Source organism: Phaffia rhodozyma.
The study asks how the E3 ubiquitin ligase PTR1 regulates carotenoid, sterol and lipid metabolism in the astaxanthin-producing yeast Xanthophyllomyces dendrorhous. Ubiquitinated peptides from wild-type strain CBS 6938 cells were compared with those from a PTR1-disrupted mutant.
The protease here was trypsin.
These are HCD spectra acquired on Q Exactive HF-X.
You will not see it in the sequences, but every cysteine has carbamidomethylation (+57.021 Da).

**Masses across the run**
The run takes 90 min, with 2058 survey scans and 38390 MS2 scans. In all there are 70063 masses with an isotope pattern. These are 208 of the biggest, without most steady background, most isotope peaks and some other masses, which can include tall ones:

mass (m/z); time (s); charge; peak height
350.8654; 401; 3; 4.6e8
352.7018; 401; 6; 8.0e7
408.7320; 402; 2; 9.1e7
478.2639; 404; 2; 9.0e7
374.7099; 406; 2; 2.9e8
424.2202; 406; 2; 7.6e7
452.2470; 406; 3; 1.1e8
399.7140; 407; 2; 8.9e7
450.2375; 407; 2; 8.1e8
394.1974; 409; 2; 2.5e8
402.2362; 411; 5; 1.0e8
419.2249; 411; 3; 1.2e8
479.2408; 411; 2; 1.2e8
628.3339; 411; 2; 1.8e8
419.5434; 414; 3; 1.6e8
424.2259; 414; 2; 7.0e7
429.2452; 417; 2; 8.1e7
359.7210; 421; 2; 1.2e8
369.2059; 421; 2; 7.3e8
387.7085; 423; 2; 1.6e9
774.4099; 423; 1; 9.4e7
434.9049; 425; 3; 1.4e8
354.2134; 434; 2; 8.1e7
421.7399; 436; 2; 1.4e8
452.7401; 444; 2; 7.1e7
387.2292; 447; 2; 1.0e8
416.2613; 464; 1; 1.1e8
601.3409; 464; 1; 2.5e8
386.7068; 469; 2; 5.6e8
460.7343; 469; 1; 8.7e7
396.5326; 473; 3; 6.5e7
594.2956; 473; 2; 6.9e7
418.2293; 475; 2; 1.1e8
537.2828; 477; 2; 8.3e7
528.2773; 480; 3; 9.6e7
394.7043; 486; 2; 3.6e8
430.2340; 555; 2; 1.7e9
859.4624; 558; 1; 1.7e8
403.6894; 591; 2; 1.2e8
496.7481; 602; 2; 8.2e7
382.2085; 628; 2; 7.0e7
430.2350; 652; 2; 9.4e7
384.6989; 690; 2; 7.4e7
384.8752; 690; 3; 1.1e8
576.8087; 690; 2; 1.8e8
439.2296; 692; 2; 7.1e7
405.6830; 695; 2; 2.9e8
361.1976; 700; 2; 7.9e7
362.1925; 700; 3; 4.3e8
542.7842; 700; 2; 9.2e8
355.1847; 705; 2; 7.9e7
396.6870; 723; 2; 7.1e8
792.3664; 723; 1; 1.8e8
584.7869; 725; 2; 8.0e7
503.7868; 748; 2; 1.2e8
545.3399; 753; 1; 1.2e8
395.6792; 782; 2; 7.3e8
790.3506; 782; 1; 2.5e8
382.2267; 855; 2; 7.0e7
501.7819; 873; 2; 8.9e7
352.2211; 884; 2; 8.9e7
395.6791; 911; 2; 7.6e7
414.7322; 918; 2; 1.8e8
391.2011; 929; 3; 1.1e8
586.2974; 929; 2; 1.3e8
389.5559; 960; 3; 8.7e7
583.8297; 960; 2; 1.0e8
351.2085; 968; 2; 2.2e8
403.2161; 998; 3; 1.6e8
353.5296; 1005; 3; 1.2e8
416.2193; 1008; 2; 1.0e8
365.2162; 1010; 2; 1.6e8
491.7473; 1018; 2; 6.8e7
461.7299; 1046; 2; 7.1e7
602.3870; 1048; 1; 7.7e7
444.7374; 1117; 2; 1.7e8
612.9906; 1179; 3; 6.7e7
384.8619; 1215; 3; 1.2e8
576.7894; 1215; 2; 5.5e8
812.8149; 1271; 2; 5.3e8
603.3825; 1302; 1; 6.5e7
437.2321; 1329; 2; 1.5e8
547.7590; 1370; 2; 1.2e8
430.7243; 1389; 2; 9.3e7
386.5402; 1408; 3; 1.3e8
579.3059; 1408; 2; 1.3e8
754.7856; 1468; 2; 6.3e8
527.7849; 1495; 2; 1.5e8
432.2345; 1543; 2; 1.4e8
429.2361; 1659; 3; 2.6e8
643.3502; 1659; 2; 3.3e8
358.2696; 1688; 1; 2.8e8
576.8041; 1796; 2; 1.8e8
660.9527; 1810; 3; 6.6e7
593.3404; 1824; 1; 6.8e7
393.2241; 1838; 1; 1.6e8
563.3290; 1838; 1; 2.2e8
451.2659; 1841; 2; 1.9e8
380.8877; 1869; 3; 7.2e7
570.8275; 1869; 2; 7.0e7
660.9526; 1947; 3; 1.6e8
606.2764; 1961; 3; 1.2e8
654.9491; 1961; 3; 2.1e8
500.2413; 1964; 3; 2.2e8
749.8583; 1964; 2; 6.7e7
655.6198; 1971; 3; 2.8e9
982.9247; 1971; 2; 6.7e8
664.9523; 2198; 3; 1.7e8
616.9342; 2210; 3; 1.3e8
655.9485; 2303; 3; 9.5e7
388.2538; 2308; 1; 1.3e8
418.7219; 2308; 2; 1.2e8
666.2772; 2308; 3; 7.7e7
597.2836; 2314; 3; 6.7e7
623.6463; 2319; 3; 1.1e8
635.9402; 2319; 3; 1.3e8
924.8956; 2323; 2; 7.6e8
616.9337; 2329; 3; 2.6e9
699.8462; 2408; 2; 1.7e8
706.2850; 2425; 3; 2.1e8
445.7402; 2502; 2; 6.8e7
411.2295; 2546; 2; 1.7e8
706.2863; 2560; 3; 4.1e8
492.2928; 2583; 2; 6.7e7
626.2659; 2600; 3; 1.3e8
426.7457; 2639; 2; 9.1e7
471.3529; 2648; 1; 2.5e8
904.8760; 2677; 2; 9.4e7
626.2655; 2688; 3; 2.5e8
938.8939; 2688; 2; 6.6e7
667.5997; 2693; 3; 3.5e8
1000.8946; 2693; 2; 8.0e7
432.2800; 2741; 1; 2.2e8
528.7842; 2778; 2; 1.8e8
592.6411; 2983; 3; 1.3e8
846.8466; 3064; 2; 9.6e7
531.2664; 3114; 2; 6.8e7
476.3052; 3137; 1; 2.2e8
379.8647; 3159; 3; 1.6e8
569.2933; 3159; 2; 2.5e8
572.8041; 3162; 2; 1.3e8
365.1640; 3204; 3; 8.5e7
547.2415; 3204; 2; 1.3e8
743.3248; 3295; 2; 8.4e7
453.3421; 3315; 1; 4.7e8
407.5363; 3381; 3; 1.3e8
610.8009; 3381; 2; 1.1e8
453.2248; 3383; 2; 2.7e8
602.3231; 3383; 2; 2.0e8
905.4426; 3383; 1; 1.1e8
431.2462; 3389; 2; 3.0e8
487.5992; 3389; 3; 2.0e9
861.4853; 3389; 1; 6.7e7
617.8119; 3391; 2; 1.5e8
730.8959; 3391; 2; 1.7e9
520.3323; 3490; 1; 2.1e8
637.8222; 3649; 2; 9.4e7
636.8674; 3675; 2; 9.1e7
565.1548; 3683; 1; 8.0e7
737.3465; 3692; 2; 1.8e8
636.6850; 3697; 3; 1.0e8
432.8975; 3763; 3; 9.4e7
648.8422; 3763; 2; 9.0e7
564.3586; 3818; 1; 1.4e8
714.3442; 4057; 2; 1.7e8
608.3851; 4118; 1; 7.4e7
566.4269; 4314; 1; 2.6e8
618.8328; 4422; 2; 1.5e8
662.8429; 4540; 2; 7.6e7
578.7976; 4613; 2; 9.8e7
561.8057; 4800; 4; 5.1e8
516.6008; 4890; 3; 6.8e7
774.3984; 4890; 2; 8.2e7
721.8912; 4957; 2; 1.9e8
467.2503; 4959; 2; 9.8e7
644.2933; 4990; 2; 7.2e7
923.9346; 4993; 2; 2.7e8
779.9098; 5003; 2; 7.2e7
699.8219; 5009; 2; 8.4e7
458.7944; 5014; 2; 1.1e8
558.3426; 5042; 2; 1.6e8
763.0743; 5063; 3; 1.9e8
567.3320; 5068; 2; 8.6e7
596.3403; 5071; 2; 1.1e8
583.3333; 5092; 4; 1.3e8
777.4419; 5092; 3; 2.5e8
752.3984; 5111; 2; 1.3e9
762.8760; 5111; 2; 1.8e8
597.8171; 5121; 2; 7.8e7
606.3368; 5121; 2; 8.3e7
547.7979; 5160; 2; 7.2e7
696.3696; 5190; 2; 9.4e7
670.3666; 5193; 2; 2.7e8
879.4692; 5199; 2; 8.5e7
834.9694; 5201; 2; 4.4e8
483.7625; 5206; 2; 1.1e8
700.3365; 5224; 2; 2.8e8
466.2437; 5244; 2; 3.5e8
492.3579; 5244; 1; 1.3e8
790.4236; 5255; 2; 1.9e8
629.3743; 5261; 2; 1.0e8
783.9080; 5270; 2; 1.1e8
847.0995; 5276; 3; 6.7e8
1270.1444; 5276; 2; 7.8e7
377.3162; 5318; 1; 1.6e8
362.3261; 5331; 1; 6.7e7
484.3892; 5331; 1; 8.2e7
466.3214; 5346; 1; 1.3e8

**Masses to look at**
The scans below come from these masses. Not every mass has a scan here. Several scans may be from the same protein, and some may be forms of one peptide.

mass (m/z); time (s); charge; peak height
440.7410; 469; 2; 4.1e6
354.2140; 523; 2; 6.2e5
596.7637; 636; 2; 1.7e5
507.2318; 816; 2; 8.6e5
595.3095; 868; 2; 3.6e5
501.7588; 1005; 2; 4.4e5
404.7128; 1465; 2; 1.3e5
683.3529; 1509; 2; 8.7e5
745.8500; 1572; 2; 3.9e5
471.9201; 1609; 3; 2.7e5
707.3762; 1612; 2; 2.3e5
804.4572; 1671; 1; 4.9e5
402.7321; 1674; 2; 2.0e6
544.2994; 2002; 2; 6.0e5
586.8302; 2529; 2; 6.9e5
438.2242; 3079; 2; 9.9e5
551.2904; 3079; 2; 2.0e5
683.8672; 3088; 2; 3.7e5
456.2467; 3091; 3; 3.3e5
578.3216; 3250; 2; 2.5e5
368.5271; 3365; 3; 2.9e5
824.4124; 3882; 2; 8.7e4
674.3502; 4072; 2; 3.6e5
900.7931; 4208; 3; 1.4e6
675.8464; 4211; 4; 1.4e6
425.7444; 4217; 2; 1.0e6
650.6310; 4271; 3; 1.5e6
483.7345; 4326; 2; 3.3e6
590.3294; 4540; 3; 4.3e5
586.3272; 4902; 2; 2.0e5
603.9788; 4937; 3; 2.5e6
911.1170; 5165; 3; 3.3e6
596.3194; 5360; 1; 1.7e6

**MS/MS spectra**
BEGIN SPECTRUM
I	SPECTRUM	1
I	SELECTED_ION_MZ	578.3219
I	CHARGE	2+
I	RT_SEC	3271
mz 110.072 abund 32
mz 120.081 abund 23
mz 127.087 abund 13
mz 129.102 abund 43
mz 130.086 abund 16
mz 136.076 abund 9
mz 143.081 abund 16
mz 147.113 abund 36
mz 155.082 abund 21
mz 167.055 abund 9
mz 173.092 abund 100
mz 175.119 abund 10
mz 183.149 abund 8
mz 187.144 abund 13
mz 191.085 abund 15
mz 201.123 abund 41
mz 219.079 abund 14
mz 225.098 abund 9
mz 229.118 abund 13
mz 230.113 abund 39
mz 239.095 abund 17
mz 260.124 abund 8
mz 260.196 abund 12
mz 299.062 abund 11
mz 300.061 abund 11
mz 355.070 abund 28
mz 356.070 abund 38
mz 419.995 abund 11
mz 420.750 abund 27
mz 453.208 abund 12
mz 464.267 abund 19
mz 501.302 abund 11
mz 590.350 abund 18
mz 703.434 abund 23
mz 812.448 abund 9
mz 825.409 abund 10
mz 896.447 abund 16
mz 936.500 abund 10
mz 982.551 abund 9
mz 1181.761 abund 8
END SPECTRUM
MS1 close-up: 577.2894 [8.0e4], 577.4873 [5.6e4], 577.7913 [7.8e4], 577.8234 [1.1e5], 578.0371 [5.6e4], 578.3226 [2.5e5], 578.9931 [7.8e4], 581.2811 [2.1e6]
Assigned peaks: 110.072: imm H, 129.102: y1-H2O, 130.086: y1-NH3, 147.113: y1, 201.123: a2, 229.118: b2, 230.113: internal SAA, 260.124: internal TSA, 260.196: y2, 420.750: y8(2+), 453.208: b4, 464.267: y9(2+), 590.350: y6, 703.434: y7, 825.409: b8, 896.447: b9
Ranked matches:
1. DLSHLTSAAIK - 0.99
From: Transcription factor IIS, N-terminal (A0A0F7SN00, Phaffia rhodozyma)

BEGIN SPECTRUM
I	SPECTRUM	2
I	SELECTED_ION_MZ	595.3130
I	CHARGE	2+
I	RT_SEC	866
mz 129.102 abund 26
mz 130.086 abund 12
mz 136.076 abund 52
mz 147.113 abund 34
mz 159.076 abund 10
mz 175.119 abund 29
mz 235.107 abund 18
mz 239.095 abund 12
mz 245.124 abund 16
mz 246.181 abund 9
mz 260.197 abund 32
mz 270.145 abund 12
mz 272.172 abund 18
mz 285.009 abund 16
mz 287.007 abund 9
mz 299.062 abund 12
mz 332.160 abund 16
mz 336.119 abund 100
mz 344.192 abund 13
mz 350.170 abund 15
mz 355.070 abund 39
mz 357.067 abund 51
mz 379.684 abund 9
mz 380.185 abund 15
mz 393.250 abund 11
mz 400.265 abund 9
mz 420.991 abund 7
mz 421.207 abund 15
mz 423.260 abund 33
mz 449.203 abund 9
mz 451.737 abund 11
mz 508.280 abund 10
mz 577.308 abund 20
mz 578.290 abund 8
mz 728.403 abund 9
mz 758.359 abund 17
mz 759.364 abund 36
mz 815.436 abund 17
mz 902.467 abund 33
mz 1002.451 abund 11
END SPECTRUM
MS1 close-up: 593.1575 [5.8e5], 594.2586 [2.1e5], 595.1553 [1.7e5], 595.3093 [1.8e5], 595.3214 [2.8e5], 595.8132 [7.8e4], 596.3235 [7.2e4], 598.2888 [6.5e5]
Assigned peaks: 175.119: y1, 270.145: b3-H2O, 272.172: y2, 400.265: y3, 451.737: y8(2+), 508.280: y9(2+), 728.403: y6, 815.436: y7, 902.467: y8
Ranked matches:
1. SSLSSDNVKPR - 0.99
From: Elongator complex protein 4 (A0A0F7SVI8, Phaffia rhodozyma)

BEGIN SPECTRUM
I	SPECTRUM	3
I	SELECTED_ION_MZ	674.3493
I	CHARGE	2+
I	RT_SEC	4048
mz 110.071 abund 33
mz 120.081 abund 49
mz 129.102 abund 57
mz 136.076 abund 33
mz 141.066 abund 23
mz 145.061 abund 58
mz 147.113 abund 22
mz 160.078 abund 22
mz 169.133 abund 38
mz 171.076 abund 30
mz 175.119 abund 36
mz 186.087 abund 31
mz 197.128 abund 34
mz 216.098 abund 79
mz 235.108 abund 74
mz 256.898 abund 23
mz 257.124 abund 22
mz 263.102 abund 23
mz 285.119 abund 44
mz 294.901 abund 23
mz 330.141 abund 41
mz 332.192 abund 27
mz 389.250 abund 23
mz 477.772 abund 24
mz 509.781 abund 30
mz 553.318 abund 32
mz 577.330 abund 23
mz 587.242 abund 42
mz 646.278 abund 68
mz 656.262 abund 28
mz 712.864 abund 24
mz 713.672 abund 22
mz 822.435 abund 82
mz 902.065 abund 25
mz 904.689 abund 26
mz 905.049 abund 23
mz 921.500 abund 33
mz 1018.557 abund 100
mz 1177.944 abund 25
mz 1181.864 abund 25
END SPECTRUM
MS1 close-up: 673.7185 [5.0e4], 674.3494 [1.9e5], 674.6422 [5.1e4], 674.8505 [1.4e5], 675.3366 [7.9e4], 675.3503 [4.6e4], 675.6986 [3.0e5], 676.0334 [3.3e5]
Assigned peaks: 120.081: imm F, 129.102: y1-H2O, 145.061: b2, 147.113: y1, 216.098: b3, 330.141: b4, 332.192: y3, 509.781: y9(2+), 822.435: y7, 921.500: y8, 1018.557: y9
Ranked matches:
1. SGANPVFTLENAK - 0.99
From: DNA polymerase alpha subunit B (A0A0F7SKZ1, Phaffia rhodozyma)

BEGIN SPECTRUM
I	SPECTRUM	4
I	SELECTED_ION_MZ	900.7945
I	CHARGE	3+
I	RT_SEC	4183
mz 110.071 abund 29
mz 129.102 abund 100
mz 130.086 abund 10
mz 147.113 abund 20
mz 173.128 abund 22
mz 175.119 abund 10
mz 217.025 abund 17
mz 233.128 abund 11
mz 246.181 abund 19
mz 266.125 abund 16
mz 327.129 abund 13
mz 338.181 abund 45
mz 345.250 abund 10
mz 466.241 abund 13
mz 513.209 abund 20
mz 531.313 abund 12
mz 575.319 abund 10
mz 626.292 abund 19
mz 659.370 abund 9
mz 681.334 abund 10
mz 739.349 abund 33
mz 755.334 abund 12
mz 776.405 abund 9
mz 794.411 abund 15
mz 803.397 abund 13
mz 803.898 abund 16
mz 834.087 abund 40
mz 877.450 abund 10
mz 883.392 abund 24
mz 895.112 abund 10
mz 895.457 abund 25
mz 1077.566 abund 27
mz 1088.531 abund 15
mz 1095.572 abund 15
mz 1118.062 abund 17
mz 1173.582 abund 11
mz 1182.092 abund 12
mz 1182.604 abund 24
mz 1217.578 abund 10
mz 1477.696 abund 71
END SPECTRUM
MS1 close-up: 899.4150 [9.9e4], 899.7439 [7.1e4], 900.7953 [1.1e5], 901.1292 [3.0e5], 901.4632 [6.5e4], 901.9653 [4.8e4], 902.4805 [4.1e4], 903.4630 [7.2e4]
Assigned peaks: 110.071: imm H, 129.102: y1-H2O, 130.086: y1-NH3, 147.113: y1, 173.128: y3(2+), 246.181: y2, 266.125: internal HQ, 338.181: b3, 345.250: y3, 466.241: b4, 531.313: y5, 659.370: y6, 681.334: b6, 739.349: y12(2+), 776.405: b7-H2O, 794.411: b7, 803.397: y13(2+), 803.898: y13(2+) iso1, 834.087: y21(3+), 877.450: b8-H2O, 895.112: precursor-NH3(3+), 895.457: b8, 1077.566: b10-H2O, 1088.531: y9, 1095.572: b10, 1118.062: y19(2+), 1173.582: y20-NH3(2+), 1182.092: y20(2+), 1182.604: y20(2+) iso1, 1217.578: y10, 1477.696: y12
Ranked matches:
1. TVHQNTITSLKPYEWNEQGEVVK - 0.99
From: Actin-related protein 2/3 complex subunit (A0A0F7SIZ5, Phaffia rhodozyma)

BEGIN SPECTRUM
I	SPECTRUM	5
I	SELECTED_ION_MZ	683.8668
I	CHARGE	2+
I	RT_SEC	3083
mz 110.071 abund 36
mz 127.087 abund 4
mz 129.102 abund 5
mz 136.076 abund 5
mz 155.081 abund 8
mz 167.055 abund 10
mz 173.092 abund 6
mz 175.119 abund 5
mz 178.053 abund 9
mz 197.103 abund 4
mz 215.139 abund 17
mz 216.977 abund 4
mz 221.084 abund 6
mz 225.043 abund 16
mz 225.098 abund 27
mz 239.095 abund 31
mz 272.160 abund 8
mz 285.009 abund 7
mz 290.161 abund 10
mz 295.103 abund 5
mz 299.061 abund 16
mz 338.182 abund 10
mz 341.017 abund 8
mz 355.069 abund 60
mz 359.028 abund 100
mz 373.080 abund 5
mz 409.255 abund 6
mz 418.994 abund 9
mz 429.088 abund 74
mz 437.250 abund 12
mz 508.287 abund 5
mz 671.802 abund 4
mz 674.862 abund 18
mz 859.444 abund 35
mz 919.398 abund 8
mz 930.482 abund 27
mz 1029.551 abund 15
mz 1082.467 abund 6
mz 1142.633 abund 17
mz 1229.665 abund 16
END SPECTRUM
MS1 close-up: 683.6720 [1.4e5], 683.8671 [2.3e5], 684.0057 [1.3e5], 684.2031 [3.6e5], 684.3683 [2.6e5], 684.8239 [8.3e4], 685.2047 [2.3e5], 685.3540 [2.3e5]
Assigned peaks: 110.071: imm H, 175.119: y1, 197.103: a2, 225.098: b2, 338.182: b3, 409.255: a4, 437.250: b4, 508.287: b5, 674.862: precursor-H2O(2+), 859.444: y8, 930.482: y9, 1029.551: y10, 1142.633: y11, 1229.665: y12
Ranked matches:
1. HSLVAPSLMAGQR - 0.99
From: Concanavalin A-like lectin/glucanase, subgroup (A0A0F7SPH5, Phaffia rhodozyma)

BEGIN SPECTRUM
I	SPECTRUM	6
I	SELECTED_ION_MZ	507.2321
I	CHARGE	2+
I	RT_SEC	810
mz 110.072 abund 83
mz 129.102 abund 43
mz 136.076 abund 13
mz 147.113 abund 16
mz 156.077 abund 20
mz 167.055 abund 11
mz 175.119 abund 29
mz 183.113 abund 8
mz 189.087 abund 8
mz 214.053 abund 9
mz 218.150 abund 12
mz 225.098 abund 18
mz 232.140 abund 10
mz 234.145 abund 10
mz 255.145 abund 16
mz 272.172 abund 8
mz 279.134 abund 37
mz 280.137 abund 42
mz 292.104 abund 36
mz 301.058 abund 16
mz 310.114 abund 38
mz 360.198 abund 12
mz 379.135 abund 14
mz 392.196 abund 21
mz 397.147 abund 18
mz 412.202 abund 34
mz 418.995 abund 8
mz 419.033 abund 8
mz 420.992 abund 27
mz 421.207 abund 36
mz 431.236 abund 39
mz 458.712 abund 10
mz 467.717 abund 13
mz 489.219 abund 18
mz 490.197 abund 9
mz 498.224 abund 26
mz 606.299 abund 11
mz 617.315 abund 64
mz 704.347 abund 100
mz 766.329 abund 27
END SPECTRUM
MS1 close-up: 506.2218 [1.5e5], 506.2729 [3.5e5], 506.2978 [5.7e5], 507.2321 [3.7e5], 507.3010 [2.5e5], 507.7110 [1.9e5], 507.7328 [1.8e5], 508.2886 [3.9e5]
Assigned peaks: 110.072: imm H, 175.119: y1, 225.098: internal HS, 232.140: y2, 292.104: b3-H2O, 310.114: b3, 360.198: y3, 379.135: b4-H2O, 397.147: b4, 412.202: y7-H2O(2+), 421.207: y7(2+), 431.236: y4, 498.224: precursor-H2O(2+), 617.315: y5, 704.347: y6
Ranked matches:
1. GDHSWAQGR - 0.99
From: Transcription factor IIS, N-terminal (A0A0F7SN00, Phaffia rhodozyma)

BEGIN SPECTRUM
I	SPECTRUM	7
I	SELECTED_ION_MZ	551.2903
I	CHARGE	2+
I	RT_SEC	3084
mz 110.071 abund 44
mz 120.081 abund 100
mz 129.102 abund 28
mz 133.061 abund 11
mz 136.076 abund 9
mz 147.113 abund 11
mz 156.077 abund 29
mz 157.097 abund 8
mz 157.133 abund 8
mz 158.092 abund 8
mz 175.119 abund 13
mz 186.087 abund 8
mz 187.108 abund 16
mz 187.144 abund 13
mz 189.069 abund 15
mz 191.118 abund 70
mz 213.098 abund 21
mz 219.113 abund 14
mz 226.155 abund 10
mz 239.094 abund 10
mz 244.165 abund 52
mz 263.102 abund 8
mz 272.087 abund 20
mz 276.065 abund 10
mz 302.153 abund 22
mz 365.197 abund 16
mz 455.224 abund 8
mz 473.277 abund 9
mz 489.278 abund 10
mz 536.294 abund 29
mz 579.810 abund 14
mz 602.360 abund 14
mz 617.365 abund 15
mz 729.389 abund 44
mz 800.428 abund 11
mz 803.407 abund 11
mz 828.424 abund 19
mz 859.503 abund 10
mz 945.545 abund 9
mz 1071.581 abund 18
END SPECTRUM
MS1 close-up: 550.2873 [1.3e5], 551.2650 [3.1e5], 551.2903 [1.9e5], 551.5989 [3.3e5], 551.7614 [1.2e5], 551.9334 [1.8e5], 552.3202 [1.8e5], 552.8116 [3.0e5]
Assigned peaks: 158.092: y1-NH3, 175.119: y1, 189.069: b2, 302.153: b3, 365.197: y6(2+), 729.389: y6, 800.428: y7
Ranked matches:
1. MGLAPETLNR - 0.90
From: Riboflavin synthase alpha chain (A0A0F7SWF5, Phaffia rhodozyma)

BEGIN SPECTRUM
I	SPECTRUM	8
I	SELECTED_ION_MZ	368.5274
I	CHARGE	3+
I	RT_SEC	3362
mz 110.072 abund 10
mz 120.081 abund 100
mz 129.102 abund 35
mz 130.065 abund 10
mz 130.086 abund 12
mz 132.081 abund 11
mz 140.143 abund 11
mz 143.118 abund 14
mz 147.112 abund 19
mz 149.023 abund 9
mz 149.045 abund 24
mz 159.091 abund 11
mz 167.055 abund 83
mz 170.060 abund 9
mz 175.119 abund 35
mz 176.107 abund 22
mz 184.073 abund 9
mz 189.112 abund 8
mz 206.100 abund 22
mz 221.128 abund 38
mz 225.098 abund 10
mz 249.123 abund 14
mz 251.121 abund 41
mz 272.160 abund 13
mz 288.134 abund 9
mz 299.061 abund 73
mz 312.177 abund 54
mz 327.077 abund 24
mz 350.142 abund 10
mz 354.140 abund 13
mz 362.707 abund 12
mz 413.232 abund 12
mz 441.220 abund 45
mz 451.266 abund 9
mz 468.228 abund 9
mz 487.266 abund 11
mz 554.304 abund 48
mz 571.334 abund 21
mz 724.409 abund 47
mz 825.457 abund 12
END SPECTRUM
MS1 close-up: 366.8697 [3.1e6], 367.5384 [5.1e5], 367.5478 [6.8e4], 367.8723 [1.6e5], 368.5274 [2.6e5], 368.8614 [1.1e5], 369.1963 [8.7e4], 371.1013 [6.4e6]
Assigned peaks: 110.072: imm H, 120.081: imm F, 175.119: y1, 221.128: internal FT-CO, 249.123: internal FT, 251.121: a2, 272.160: internal TGL, 312.177: y2, 362.707: y6(2+), 413.232: y7(2+), 441.220: y3, 554.304: y4, 724.409: y6, 825.457: y7
Ranked matches:
1. MFTGLIEHR - 0.99
From: Riboflavin synthase alpha chain (A0A0F7SWF5, Phaffia rhodozyma)

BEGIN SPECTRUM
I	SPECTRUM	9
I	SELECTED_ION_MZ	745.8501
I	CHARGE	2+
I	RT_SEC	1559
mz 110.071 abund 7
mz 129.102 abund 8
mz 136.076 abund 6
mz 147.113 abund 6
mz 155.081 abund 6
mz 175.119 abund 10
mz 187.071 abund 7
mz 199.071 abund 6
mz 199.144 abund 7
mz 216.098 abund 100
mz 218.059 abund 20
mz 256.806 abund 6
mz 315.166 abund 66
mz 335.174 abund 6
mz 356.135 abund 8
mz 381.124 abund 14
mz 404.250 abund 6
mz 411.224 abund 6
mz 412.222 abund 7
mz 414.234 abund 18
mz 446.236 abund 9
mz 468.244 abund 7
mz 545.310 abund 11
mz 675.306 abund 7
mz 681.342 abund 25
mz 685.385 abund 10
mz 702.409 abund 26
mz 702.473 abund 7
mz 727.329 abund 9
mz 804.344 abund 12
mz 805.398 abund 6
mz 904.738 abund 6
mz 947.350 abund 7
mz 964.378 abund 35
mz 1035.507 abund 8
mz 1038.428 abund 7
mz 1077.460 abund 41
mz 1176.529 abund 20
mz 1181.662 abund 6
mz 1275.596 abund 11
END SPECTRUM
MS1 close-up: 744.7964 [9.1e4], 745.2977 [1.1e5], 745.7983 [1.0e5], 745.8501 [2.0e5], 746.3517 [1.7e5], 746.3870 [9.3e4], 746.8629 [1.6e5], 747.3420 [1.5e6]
Assigned peaks: 129.102: y1-H2O, 147.113: y1, 199.071: b2-NH3, 199.144: internal VV, 216.098: b2, 315.166: b3, 414.234: b4, 446.236: y4, 675.306: y6, 804.344: y7, 947.350: y8-NH3, 964.378: y8, 1077.460: y9, 1176.529: y10, 1275.596: y11
Ranked matches:
1. SQVVICENDNNAK - 0.99
From: Actin-related protein 2/3 complex subunit (A0A0F7SIZ5, Phaffia rhodozyma)

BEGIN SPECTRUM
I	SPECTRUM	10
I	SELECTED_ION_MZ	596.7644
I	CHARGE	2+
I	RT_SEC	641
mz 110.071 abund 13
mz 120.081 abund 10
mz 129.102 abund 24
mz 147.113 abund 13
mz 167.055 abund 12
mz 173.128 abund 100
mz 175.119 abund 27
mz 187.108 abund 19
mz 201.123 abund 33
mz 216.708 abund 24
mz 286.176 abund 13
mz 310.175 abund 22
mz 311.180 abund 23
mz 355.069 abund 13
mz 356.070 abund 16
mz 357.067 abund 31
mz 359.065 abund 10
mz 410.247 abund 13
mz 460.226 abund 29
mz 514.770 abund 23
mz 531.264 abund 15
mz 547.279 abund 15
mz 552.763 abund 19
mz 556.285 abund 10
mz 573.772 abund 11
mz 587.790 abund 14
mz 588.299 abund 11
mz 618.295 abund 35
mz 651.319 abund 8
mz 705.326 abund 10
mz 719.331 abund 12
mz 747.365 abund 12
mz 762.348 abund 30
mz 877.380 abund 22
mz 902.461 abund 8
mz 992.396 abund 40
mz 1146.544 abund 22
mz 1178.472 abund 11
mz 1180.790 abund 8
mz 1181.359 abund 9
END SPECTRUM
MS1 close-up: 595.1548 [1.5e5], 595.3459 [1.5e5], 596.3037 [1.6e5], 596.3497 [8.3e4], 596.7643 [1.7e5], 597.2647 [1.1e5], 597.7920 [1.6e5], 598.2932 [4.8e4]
Assigned peaks: 173.128: a2, 175.119: y1, 201.123: b2, 460.226: y5, 531.264: y6, 618.295: y7, 705.326: y8, 762.348: y9, 877.380: y10, 992.396: y11
Ranked matches:
1. SLDDGSSAGGGNR - 0.99
From: Actin-related protein 2/3 complex subunit (A0A0F7SIZ5, Phaffia rhodozyma)

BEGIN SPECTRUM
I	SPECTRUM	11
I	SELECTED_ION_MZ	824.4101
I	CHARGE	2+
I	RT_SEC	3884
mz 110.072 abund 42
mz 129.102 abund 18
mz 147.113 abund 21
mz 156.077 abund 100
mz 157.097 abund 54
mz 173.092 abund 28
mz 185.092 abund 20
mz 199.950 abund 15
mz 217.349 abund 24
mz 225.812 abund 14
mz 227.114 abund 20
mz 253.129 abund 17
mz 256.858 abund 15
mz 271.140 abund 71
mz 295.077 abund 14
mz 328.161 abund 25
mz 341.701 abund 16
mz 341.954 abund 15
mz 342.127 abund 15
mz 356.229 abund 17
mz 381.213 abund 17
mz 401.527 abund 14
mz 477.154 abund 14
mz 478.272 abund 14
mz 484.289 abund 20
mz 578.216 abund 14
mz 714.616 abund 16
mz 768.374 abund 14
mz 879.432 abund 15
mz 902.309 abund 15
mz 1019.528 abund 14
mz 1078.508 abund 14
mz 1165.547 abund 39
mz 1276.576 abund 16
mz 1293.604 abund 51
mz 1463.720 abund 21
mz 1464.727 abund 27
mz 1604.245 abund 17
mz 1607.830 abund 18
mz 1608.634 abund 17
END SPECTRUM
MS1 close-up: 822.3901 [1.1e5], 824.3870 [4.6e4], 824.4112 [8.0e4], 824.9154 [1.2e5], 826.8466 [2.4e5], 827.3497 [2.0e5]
Assigned peaks: 110.072: imm H, 156.077: y1, 157.097: a2, 185.092: b2, 227.114: y2, 328.161: y3, 879.432: b8, 1019.528: y10, 1463.720: y14, 1464.727: y14 iso1
Ranked matches:
1. SPPEAFHLSSGPITAH - 0.80
2. something unlisted - 0.20
From: Actin-related protein 2/3 complex subunit (A0A0F7SIZ5, Phaffia rhodozyma), if the peptide is right

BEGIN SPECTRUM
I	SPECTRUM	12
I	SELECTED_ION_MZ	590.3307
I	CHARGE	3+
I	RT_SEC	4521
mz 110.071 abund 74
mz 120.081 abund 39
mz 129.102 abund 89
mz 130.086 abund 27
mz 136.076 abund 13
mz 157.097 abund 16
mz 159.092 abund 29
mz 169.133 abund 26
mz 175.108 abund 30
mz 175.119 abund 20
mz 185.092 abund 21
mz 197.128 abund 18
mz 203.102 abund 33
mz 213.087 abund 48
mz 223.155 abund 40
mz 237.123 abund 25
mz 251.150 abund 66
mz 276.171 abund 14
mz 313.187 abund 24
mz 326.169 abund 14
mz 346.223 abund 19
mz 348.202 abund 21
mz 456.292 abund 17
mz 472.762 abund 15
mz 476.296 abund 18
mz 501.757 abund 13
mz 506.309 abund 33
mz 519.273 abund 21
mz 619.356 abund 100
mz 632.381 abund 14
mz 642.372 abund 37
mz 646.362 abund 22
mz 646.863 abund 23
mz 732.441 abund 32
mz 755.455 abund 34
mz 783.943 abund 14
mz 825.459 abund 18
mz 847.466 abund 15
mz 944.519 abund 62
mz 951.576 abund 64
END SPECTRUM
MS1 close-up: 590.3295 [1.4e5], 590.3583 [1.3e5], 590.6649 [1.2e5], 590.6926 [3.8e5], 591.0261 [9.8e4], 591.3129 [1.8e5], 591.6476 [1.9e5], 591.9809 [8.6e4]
Assigned peaks: 110.071: imm H, 120.081: imm F, 169.133: internal PV-CO, 175.108: a2, 175.119: y1, 185.092: b2-H2O, 197.128: internal PV, 203.102: b2, 213.087: internal PD, 276.171: internal FK, 326.169: internal PDI, 348.202: internal PLH, 472.762: y8(2+), 476.296: internal KPLH, 519.273: b9(2+), 619.356: y5, 646.362: y11(2+), 646.863: y11(2+) iso1, 732.441: y6, 783.943: y13(2+), 825.459: b7, 847.466: y7, 944.519: y8
Ranked matches:
1. TTFKPLHPDIPVTFR - 0.99
From: Mediator of RNA polymerase II transcription subunit 21 (A0A0F7SSN7, Phaffia rhodozyma)
Looks chimeric with: HLIAAPSKPVLWIAPR, charge 3, m/z 590.36; its peaks: 251.150: b2, 456.292: y4, 506.309: b5, 642.372: y5, 755.455: y6, 951.576: y8

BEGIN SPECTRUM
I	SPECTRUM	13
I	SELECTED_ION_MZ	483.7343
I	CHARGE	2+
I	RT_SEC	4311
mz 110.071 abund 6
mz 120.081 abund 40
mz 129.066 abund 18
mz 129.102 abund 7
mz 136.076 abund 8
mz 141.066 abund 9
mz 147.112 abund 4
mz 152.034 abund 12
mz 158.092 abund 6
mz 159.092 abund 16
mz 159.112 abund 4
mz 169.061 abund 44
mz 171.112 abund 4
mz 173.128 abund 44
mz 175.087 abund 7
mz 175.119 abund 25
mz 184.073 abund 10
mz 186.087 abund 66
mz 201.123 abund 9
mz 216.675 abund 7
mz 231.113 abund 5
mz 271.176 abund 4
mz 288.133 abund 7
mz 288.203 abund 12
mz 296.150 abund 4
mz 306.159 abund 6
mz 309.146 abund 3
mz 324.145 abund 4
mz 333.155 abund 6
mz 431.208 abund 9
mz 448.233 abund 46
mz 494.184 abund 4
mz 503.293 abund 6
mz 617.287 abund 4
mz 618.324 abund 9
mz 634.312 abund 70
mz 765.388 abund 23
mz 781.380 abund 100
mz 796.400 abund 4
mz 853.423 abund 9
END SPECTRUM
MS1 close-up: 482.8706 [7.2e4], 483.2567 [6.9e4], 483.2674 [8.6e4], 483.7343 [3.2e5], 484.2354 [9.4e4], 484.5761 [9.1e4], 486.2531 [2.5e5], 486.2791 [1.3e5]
Assigned peaks: 120.081: imm F, 158.092: a2, 159.092: imm W, 169.061: b2-NH3, 175.119: y1, 186.087: b2, 271.176: y2-NH3, 288.203: y2, 309.146: y4-NH3(2+), 333.155: b3, 431.208: y3-NH3, 448.233: y3, 494.184: internal FWC, 617.287: y4-NH3, 634.312: y4, 781.380: y5
Ranked matches:
1. GQFWCIR - 0.99
From: Transcription factor IIS, N-terminal (A0A0F7SN00, Phaffia rhodozyma)

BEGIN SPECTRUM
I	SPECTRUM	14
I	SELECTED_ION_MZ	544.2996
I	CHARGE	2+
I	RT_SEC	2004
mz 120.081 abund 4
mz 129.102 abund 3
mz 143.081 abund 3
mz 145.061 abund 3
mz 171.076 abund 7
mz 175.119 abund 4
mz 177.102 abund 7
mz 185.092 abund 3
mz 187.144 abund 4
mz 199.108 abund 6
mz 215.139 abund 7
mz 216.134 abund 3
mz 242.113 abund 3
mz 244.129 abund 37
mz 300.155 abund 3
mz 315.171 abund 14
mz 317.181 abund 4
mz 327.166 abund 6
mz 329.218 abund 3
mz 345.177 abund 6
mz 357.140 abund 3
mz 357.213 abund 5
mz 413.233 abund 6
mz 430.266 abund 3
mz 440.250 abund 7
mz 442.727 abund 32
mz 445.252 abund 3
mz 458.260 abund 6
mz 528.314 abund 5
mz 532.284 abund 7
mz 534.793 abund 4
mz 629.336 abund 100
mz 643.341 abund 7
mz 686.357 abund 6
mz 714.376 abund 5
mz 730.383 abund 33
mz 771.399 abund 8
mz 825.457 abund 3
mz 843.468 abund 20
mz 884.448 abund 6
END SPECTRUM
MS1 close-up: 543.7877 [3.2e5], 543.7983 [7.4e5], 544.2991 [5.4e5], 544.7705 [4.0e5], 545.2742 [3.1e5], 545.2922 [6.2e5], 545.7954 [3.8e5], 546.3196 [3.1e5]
Assigned peaks: 145.061: b2, 175.119: y1, 185.092: internal PS, 187.144: internal LT-CO, 199.108: internal TP, 215.139: internal LT, 216.134: a3, 242.113: internal PSG, 244.129: b3, 315.171: y7(2+), 329.218: a4, 357.213: b4, 413.233: y9-H2O(2+), 430.266: a5, 440.250: b5-H2O, 445.252: y5, 458.260: b5, 532.284: y6, 534.793: precursor-H2O(2+), 629.336: y7, 730.383: y8, 825.457: y9-H2O, 843.468: y9
Ranked matches:
1. SGVLTPSGGVGR picked at isotope +1 - 0.99
From: Actin-related protein 2/3 complex subunit (A0A0F7SIZ5, Phaffia rhodozyma)

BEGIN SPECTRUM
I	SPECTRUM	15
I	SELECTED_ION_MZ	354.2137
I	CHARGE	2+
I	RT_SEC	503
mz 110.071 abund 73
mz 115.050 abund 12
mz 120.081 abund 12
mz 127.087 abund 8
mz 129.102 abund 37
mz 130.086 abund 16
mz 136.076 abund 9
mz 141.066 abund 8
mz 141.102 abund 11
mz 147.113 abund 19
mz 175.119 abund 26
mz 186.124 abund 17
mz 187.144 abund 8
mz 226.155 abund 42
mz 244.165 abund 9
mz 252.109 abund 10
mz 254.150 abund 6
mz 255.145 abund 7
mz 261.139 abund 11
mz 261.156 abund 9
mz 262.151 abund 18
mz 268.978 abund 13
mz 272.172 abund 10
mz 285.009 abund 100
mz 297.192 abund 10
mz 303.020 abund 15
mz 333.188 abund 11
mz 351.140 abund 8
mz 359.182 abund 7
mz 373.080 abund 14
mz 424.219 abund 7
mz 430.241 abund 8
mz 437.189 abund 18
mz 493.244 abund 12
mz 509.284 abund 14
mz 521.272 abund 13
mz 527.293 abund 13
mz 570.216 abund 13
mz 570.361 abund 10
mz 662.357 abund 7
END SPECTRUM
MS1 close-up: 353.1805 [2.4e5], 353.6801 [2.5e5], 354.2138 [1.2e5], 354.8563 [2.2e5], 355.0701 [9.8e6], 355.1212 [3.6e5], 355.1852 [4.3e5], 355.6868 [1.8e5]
Assigned peaks: 110.071: imm H, 129.102: y1-H2O, 130.086: y1-NH3, 147.113: y1, 186.124: y2-H2O, 570.361: y6
Ranked matches:
1. HPGVIGK - 0.35
2. something unlisted - 0.65
From: Dna repair and recombination protein rad54b (A0A0F7SEC5, Phaffia rhodozyma), if the peptide is right

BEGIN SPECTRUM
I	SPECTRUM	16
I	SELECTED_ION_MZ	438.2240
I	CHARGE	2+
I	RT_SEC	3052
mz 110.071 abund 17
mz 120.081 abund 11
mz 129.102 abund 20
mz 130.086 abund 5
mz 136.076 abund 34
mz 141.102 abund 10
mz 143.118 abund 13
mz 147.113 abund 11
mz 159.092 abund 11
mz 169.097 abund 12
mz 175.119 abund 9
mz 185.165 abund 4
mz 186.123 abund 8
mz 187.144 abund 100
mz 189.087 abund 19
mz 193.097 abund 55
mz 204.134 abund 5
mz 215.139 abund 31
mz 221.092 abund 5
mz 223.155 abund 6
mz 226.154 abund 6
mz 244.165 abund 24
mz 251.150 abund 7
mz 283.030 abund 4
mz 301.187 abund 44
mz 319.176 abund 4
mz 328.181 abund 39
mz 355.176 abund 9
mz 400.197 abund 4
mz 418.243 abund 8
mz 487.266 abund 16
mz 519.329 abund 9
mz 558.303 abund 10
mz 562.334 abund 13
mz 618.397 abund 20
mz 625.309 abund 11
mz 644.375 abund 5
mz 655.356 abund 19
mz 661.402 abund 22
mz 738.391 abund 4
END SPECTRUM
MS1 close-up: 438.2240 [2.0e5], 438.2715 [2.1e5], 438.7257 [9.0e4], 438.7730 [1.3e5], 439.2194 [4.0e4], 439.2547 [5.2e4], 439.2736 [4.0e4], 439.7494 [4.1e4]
Assigned peaks: 129.102: y1-H2O, 130.086: y1-NH3, 136.076: imm Y, 147.113: y1, 159.092: imm W, 186.123: y2-H2O, 193.097: a2, 204.134: y2, 221.092: b2, 301.187: y3, 328.181: y6(2+), 355.176: internal PAW, 487.266: y4, 558.303: y5, 655.356: y6
Ranked matches:
1. GYPAWPGK - 0.99
From: Transcription factor IIS, N-terminal (A0A0F7SN00, Phaffia rhodozyma)

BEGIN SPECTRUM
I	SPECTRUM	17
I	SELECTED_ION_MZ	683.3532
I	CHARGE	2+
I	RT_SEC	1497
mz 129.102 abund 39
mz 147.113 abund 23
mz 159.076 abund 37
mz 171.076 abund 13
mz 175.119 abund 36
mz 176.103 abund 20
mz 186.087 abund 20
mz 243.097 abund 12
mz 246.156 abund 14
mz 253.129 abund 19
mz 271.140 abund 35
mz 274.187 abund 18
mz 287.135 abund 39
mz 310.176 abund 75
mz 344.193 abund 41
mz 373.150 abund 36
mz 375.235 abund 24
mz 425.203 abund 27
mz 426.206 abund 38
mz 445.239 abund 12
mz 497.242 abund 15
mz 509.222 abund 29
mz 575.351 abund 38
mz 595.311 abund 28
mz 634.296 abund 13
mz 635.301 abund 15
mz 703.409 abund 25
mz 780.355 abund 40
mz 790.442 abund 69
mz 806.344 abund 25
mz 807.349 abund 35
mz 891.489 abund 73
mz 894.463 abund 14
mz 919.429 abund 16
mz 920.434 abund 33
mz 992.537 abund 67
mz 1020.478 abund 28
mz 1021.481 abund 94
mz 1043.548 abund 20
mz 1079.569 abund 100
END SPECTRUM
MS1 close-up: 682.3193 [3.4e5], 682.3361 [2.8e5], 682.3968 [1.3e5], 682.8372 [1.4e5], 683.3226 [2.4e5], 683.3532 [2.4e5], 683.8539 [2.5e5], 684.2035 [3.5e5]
Assigned peaks: 159.076: b2, 175.119: y1, 186.087: internal GQ, 274.187: y2, 287.135: b3, 375.235: y3, 575.351: y5, 595.311: y11-H2O(2+), 703.409: y6, 790.442: y7, 891.489: y8, 992.537: y9, 1079.569: y10
Ranked matches:
1. TGQSTTSQSLTVR - 0.99
From: Diphthamide biosynthesis protein (A0A0F7SIK9, Phaffia rhodozyma)

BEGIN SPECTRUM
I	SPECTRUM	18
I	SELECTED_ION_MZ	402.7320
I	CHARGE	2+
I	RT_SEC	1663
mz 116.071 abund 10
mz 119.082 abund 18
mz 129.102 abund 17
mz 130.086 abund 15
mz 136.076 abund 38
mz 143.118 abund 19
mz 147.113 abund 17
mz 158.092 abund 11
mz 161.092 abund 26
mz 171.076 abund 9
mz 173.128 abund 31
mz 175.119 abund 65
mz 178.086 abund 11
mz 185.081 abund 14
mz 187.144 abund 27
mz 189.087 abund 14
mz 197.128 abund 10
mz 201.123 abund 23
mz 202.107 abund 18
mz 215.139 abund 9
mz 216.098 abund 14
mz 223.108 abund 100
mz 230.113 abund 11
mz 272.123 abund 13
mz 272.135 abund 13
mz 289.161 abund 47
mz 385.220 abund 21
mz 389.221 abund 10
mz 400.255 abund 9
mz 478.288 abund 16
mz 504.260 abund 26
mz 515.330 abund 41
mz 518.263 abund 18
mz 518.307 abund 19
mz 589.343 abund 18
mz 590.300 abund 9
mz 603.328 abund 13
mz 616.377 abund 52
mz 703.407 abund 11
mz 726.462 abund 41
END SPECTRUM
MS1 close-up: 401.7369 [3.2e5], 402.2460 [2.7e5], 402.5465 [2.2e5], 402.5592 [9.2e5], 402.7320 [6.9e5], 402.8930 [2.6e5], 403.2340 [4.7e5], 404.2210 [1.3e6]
Assigned peaks: 158.092: y1-NH3, 161.092: a2, 171.076: b2-H2O, 175.119: y1, 189.087: b2, 272.123: b3-H2O, 272.135: y3-NH3, 289.161: y3, 385.220: y4-NH3, 515.330: y5, 616.377: y6, 703.407: y7
Ranked matches:
1. TSTLLGGR - 0.90
From: Elongator complex protein 4 (A0A0F7SVI8, Phaffia rhodozyma)

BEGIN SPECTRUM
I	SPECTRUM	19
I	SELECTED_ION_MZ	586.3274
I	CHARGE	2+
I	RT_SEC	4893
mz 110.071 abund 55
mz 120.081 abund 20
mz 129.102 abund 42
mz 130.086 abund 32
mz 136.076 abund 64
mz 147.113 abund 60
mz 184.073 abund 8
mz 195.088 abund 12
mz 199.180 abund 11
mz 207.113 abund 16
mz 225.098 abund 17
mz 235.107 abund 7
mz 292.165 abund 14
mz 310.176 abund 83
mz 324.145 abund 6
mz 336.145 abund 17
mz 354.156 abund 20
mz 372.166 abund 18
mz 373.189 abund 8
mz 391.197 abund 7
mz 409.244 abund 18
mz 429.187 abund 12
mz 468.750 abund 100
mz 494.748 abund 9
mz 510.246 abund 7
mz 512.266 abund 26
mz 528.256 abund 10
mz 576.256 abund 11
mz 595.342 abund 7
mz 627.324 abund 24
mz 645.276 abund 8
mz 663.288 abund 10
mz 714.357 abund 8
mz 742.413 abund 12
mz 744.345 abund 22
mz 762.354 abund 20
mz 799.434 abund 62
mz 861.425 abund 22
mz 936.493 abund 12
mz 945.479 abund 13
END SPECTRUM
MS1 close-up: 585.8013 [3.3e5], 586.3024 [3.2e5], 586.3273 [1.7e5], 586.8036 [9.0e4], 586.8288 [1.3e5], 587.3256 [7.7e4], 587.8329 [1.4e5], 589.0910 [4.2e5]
Assigned peaks: 199.180: a2, 512.266: y4-NH3, 945.479: y8
Ranked matches:
1. LITSIDWAPR - 0.55
2. something unlisted - 0.45
From: Actin-related protein 2/3 complex subunit (A0A0F7SIZ5, Phaffia rhodozyma), if the peptide is right

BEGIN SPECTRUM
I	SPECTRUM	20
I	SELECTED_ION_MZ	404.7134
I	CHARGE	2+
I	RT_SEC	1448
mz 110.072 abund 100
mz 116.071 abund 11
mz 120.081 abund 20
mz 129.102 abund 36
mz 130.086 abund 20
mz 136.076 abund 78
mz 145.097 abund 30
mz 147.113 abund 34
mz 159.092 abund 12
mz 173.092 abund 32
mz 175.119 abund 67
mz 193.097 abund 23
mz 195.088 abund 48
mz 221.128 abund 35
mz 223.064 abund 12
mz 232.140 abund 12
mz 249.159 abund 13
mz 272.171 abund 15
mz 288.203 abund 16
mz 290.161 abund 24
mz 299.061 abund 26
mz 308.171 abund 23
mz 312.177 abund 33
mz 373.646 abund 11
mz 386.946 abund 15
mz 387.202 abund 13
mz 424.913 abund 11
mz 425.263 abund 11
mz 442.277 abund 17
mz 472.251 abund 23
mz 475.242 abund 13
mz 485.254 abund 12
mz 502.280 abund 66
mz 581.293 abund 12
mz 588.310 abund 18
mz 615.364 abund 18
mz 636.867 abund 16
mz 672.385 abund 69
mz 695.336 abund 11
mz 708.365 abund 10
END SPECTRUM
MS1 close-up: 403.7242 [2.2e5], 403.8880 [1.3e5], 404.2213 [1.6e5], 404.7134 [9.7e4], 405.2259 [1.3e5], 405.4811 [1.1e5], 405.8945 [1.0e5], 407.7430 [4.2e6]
Assigned peaks: 120.081: imm F, 129.102: y1-H2O, 130.086: y1-NH3, 147.113: y1, 581.293: y5, 695.336: y6
Ranked matches:
1. LNSEAFK - 0.65
2. something unlisted - 0.35
From: Actin-related protein 2/3 complex subunit (A0A0F7SIZ5, Phaffia rhodozyma), if the peptide is right

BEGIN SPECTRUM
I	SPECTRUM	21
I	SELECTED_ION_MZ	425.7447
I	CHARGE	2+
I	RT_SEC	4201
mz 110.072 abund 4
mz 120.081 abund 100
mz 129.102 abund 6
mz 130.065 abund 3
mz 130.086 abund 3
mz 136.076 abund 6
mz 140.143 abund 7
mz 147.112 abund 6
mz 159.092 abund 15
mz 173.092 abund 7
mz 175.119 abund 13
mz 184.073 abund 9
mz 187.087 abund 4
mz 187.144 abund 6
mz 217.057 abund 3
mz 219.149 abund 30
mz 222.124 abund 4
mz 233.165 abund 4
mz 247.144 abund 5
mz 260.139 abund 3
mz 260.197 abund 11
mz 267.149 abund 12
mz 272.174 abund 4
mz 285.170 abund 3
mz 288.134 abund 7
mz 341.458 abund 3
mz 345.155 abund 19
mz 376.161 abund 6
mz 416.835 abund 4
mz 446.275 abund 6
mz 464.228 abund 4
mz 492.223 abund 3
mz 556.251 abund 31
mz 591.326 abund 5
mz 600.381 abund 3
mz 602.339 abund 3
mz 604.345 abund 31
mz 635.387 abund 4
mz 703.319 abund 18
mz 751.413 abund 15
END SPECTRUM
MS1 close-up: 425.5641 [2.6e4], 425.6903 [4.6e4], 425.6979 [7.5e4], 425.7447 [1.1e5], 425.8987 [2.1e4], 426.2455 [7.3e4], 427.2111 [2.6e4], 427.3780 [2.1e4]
Assigned peaks: 120.081: imm F, 129.102: y1-H2O, 130.086: y1-NH3, 147.112: y1, 159.092: imm W, 219.149: a2, 247.144: b2, 260.197: y2, 345.155: internal SAW, 446.275: y3, 492.223: internal FSAW, 604.345: y5, 751.413: y6
Ranked matches:
1. VFSAWIK - 0.99
From: Actin-related protein 2/3 complex subunit (A0A0F7SIZ5, Phaffia rhodozyma)

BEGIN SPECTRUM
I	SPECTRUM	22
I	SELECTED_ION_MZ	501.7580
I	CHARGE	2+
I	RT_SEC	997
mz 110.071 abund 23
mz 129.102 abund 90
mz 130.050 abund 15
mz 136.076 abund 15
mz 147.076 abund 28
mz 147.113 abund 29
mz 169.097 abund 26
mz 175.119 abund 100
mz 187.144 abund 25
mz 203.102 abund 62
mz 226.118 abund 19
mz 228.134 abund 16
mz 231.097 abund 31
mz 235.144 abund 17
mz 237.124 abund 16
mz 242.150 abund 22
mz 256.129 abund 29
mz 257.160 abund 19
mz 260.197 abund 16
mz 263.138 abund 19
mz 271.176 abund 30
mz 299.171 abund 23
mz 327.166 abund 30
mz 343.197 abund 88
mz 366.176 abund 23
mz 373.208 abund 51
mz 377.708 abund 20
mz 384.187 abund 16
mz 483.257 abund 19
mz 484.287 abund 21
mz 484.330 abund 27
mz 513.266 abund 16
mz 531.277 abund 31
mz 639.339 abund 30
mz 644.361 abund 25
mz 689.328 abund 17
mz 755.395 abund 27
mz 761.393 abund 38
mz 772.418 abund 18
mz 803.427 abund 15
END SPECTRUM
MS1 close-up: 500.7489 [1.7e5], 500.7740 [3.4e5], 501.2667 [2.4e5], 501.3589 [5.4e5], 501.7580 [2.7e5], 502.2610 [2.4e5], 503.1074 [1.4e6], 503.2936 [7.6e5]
Assigned peaks: 129.102: y1-H2O, 147.113: y1, 203.102: a2, 231.097: b2, 256.129: internal GTP, 299.171: internal QIG, 373.208: y3, 377.708: y7-H2O(2+), 513.266: y5-H2O, 531.277: y5, 644.361: y6, 755.395: y7-NH3, 772.418: y7
Ranked matches:
1. TEQIGTPEK - 0.99
From: DNA polymerase alpha subunit B (A0A0F7SKZ1, Phaffia rhodozyma)

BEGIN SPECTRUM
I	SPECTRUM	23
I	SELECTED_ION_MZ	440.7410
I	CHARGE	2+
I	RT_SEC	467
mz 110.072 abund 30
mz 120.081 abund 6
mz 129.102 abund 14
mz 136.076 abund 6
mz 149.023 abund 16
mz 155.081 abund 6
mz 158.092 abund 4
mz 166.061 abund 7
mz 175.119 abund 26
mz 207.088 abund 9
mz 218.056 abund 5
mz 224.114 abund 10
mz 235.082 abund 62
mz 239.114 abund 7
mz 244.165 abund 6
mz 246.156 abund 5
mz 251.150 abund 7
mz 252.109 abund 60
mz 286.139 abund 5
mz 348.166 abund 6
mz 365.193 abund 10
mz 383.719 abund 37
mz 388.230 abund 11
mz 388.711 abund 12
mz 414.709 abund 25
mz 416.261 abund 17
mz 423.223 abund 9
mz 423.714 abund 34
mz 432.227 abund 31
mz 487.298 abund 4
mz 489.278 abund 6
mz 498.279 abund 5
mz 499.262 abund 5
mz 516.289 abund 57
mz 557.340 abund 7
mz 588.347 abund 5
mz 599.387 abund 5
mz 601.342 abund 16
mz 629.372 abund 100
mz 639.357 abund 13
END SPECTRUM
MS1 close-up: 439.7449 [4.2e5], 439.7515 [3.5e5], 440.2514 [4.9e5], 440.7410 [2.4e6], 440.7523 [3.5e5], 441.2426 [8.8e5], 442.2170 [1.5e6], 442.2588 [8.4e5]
Assigned peaks: 110.072: imm H, 158.092: y1-NH3, 175.119: y1, 224.114: a2, 235.082: b2-NH3, 251.150: internal HL, 252.109: b2, 348.166: b3-NH3, 365.193: b3, 383.719: y6(2+), 388.230: y3, 432.227: precursor-NH3(2+), 498.279: y4-H2O, 499.262: y4-NH3, 516.289: y4, 629.372: y5
Ranked matches:
1. NHLQNVR - 0.99
From: U1 small nuclear ribonucleoprotein C (A0A0F7SFY8, Phaffia rhodozyma)

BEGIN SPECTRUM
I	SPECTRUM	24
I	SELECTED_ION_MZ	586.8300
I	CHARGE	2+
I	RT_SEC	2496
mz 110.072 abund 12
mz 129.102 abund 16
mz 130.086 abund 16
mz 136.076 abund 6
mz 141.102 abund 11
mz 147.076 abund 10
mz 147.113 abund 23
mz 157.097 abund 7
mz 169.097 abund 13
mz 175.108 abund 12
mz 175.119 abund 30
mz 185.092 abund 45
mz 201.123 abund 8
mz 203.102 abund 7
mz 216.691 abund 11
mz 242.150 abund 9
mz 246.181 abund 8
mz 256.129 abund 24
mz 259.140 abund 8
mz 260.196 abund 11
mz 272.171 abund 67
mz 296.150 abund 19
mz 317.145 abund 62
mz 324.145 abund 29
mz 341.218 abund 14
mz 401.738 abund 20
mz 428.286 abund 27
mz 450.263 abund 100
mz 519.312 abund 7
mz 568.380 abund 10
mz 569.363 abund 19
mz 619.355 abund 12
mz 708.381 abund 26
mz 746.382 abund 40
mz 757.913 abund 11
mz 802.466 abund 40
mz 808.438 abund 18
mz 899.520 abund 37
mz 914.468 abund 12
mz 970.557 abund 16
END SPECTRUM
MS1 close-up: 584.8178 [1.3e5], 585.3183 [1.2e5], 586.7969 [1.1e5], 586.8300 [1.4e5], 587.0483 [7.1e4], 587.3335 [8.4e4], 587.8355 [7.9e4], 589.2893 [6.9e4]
Assigned peaks: 129.102: y1-H2O, 130.086: y1-NH3, 141.102: internal AP-CO, 147.113: y1, 169.097: internal AP, 175.108: a2, 185.092: b2-H2O, 201.123: internal VT, 203.102: b2, 256.129: b3-H2O, 260.196: y2, 401.738: y8(2+), 450.263: y9(2+), 519.312: y5, 802.466: y8, 899.520: y9, 970.557: y10
Ranked matches:
1. TTAPPSVTASLK - 0.99
From: Elongator complex protein 4 (A0A0F7SVI8, Phaffia rhodozyma)

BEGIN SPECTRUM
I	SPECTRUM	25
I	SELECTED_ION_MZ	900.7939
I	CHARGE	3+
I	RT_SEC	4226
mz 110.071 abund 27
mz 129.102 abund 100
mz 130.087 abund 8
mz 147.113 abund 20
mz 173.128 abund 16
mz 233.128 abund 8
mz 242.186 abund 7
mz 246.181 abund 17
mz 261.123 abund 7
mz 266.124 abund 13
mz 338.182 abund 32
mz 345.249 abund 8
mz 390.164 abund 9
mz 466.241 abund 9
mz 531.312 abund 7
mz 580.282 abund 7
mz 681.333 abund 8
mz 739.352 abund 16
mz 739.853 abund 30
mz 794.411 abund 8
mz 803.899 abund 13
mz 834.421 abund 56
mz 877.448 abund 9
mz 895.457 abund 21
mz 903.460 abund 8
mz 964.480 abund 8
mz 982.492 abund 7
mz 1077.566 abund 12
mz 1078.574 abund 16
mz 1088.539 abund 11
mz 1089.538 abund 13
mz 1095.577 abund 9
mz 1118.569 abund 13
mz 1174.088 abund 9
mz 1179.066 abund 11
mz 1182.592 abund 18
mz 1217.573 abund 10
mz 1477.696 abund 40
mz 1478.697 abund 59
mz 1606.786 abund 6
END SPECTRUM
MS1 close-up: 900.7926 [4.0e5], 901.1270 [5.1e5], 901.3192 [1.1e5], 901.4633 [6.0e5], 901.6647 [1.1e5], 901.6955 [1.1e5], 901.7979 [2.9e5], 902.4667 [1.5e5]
The same precursor as scan 4. Recurring here: scan 4's y2, y3, y3(2+), y5, y9, y10, y12 and y12(2+).
Assigned peaks: 110.071: imm H, 129.102: y1-H2O, 130.087: y1-NH3, 147.113: y1, 173.128: y3(2+), 233.128: internal PY-CO, 242.186: internal LK, 246.181: y2, 261.123: internal PY, 266.124: internal HQ, 338.182: b3, 345.249: y3, 390.164: internal PYE, 466.241: b4, 531.312: y5, 580.282: b5, 681.333: b6, 739.352: y12(2+), 794.411: b7, 877.448: b8-H2O, 895.457: b8, 903.460: y15(2+), 964.480: b9-H2O, 982.492: b9, 1077.566: b10-H2O, 1078.574: b10-H2O iso1, 1088.539: y9, 1089.538: y9 iso1, 1095.577: b10, 1217.573: y10, 1477.696: y12, 1478.697: y12 iso1
Ranked matches:
1. TVHQNTITSLKPYEWNEQGEVVK - 0.99
From: Actin-related protein 2/3 complex subunit (A0A0F7SIZ5, Phaffia rhodozyma)

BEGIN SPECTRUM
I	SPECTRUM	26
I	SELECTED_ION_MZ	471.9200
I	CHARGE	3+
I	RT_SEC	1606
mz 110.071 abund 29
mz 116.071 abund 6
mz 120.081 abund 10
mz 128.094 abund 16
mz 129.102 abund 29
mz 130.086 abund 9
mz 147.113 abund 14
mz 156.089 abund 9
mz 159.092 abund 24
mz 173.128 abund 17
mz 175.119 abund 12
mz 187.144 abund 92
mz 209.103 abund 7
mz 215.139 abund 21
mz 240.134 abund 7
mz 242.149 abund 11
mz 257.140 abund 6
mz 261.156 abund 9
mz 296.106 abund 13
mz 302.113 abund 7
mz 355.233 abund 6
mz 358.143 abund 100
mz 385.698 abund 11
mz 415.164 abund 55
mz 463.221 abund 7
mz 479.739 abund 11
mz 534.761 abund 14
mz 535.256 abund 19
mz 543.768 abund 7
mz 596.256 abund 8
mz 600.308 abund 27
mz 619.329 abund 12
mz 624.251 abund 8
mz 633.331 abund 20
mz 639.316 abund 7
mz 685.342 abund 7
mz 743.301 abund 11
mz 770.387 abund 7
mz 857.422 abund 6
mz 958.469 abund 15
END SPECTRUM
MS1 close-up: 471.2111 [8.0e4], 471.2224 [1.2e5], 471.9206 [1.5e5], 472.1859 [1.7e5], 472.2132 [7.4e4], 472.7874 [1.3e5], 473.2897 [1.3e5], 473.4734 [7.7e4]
Assigned peaks: 110.071: imm H, 175.119: y1, 187.144: a2, 215.139: b2, 242.149: internal IQ, 355.233: internal IIQ, 385.698: y7(2+), 463.221: y4, 479.739: y9(2+), 534.761: y10-H2O(2+), 535.256: y10-NH3(2+), 543.768: y10(2+), 600.308: y11(2+), 633.331: y6, 770.387: y7, 857.422: y8, 958.469: y9
Ranked matches:
1. TIIQTSHGINSSR - 0.99
From: Dna repair and recombination protein rad54b (A0A0F7SEC5, Phaffia rhodozyma)

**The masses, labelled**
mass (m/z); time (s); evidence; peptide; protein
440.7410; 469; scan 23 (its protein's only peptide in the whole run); NHLQNVR; U1 small nuclear ribonucleoprotein C (A0A0F7SFY8) (rests on one peptide)
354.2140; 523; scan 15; HPGVIGK (only a guess); Dna repair and recombination protein rad54b (A0A0F7SEC5), if the peptide is right
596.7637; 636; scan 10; SLDDGSSAGGGNR; Actin-related protein 2/3 complex subunit (A0A0F7SIZ5)
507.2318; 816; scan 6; GDHSWAQGR; Transcription factor IIS, N-terminal (A0A0F7SN00)
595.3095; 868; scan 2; SSLSSDNVKPR; Elongator complex protein 4 (A0A0F7SVI8)
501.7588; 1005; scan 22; TEQIGTPEK; DNA polymerase alpha subunit B (A0A0F7SKZ1)
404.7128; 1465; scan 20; LNSEAFK (uncertain); Actin-related protein 2/3 complex subunit (A0A0F7SIZ5), if the peptide is right
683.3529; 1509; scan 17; TGQSTTSQSLTVR; Diphthamide biosynthesis protein (A0A0F7SIK9)
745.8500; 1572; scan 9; SQVVICENDNNAK; Actin-related protein 2/3 complex subunit (A0A0F7SIZ5)
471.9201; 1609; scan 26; TIIQTSHGINSSR; Dna repair and recombination protein rad54b (A0A0F7SEC5)
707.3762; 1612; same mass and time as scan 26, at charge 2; TIIQTSHGINSSR; Dna repair and recombination protein rad54b (A0A0F7SEC5)
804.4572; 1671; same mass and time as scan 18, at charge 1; TSTLLGGR; Elongator complex protein 4 (A0A0F7SVI8)
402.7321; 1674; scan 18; TSTLLGGR; Elongator complex protein 4 (A0A0F7SVI8)
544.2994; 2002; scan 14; SGVLTPSGGVGR picked at isotope +1; Actin-related protein 2/3 complex subunit (A0A0F7SIZ5)
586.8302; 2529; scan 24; TTAPPSVTASLK; Elongator complex protein 4 (A0A0F7SVI8)
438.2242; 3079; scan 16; GYPAWPGK; Transcription factor IIS, N-terminal (A0A0F7SN00)
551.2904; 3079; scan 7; MGLAPETLNR; Riboflavin synthase alpha chain (A0A0F7SWF5)
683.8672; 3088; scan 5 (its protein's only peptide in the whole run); HSLVAPSLMAGQR; Concanavalin A-like lectin/glucanase, subgroup (A0A0F7SPH5) (rests on one peptide)
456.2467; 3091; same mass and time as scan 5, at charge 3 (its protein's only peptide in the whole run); HSLVAPSLMAGQR; Concanavalin A-like lectin/glucanase, subgroup (A0A0F7SPH5) (rests on one peptide)
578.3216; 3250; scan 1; DLSHLTSAAIK; Transcription factor IIS, N-terminal (A0A0F7SN00)
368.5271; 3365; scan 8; MFTGLIEHR; Riboflavin synthase alpha chain (A0A0F7SWF5)
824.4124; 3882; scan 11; SPPEAFHLSSGPITAH (uncertain); Actin-related protein 2/3 complex subunit (A0A0F7SIZ5), if the peptide is right
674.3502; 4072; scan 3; SGANPVFTLENAK; DNA polymerase alpha subunit B (A0A0F7SKZ1)
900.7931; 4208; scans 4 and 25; TVHQNTITSLKPYEWNEQGEVVK; Actin-related protein 2/3 complex subunit (A0A0F7SIZ5)
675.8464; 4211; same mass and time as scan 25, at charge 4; TVHQNTITSLKPYEWNEQGEVVK; Actin-related protein 2/3 complex subunit (A0A0F7SIZ5)
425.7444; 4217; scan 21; VFSAWIK; Actin-related protein 2/3 complex subunit (A0A0F7SIZ5)
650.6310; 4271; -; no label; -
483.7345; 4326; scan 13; GQFWCIR; Transcription factor IIS, N-terminal (A0A0F7SN00)
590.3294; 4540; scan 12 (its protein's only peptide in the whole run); TTFKPLHPDIPVTFR; Mediator of RNA polymerase II transcription subunit 21 (A0A0F7SSN7) (rests on one peptide)
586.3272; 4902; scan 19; LITSIDWAPR (uncertain); Actin-related protein 2/3 complex subunit (A0A0F7SIZ5), if the peptide is right
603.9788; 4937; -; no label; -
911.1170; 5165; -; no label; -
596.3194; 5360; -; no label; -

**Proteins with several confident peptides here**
- Scans 1, 6, 13 and 16: 4 peptides of Transcription factor IIS, N-terminal (A0A0F7SN00, Phaffia rhodozyma). These scans cover residues 32-39, 58-64 and 69-88 of its 460 residues.
- Scans 2, 18 and 24: 3 peptides of Elongator complex protein 4 (A0A0F7SVI8, Phaffia rhodozyma). These scans cover residues 357-364, 397-408 and 474-484 of its 504 residues.
- Scans 3 and 22: 2 peptides of DNA polymerase alpha subunit B (A0A0F7SKZ1, Phaffia rhodozyma). These scans cover residues 39-51 and 164-172 of its 697 residues.
- Scans 4, 9, 10, 14, 21 and 25: 5 peptides of Actin-related protein 2/3 complex subunit (A0A0F7SIZ5, Phaffia rhodozyma). These scans cover residues 24-36, 173-179, 293-317 and 359-381 of its 413 residues. Scans 11, 19 and 20 may belong here too.
- Scans 7 and 8: 2 peptides of Riboflavin synthase alpha chain (A0A0F7SWF5, Phaffia rhodozyma). These scans cover residues 1-9 and 89-98 of its 235 residues.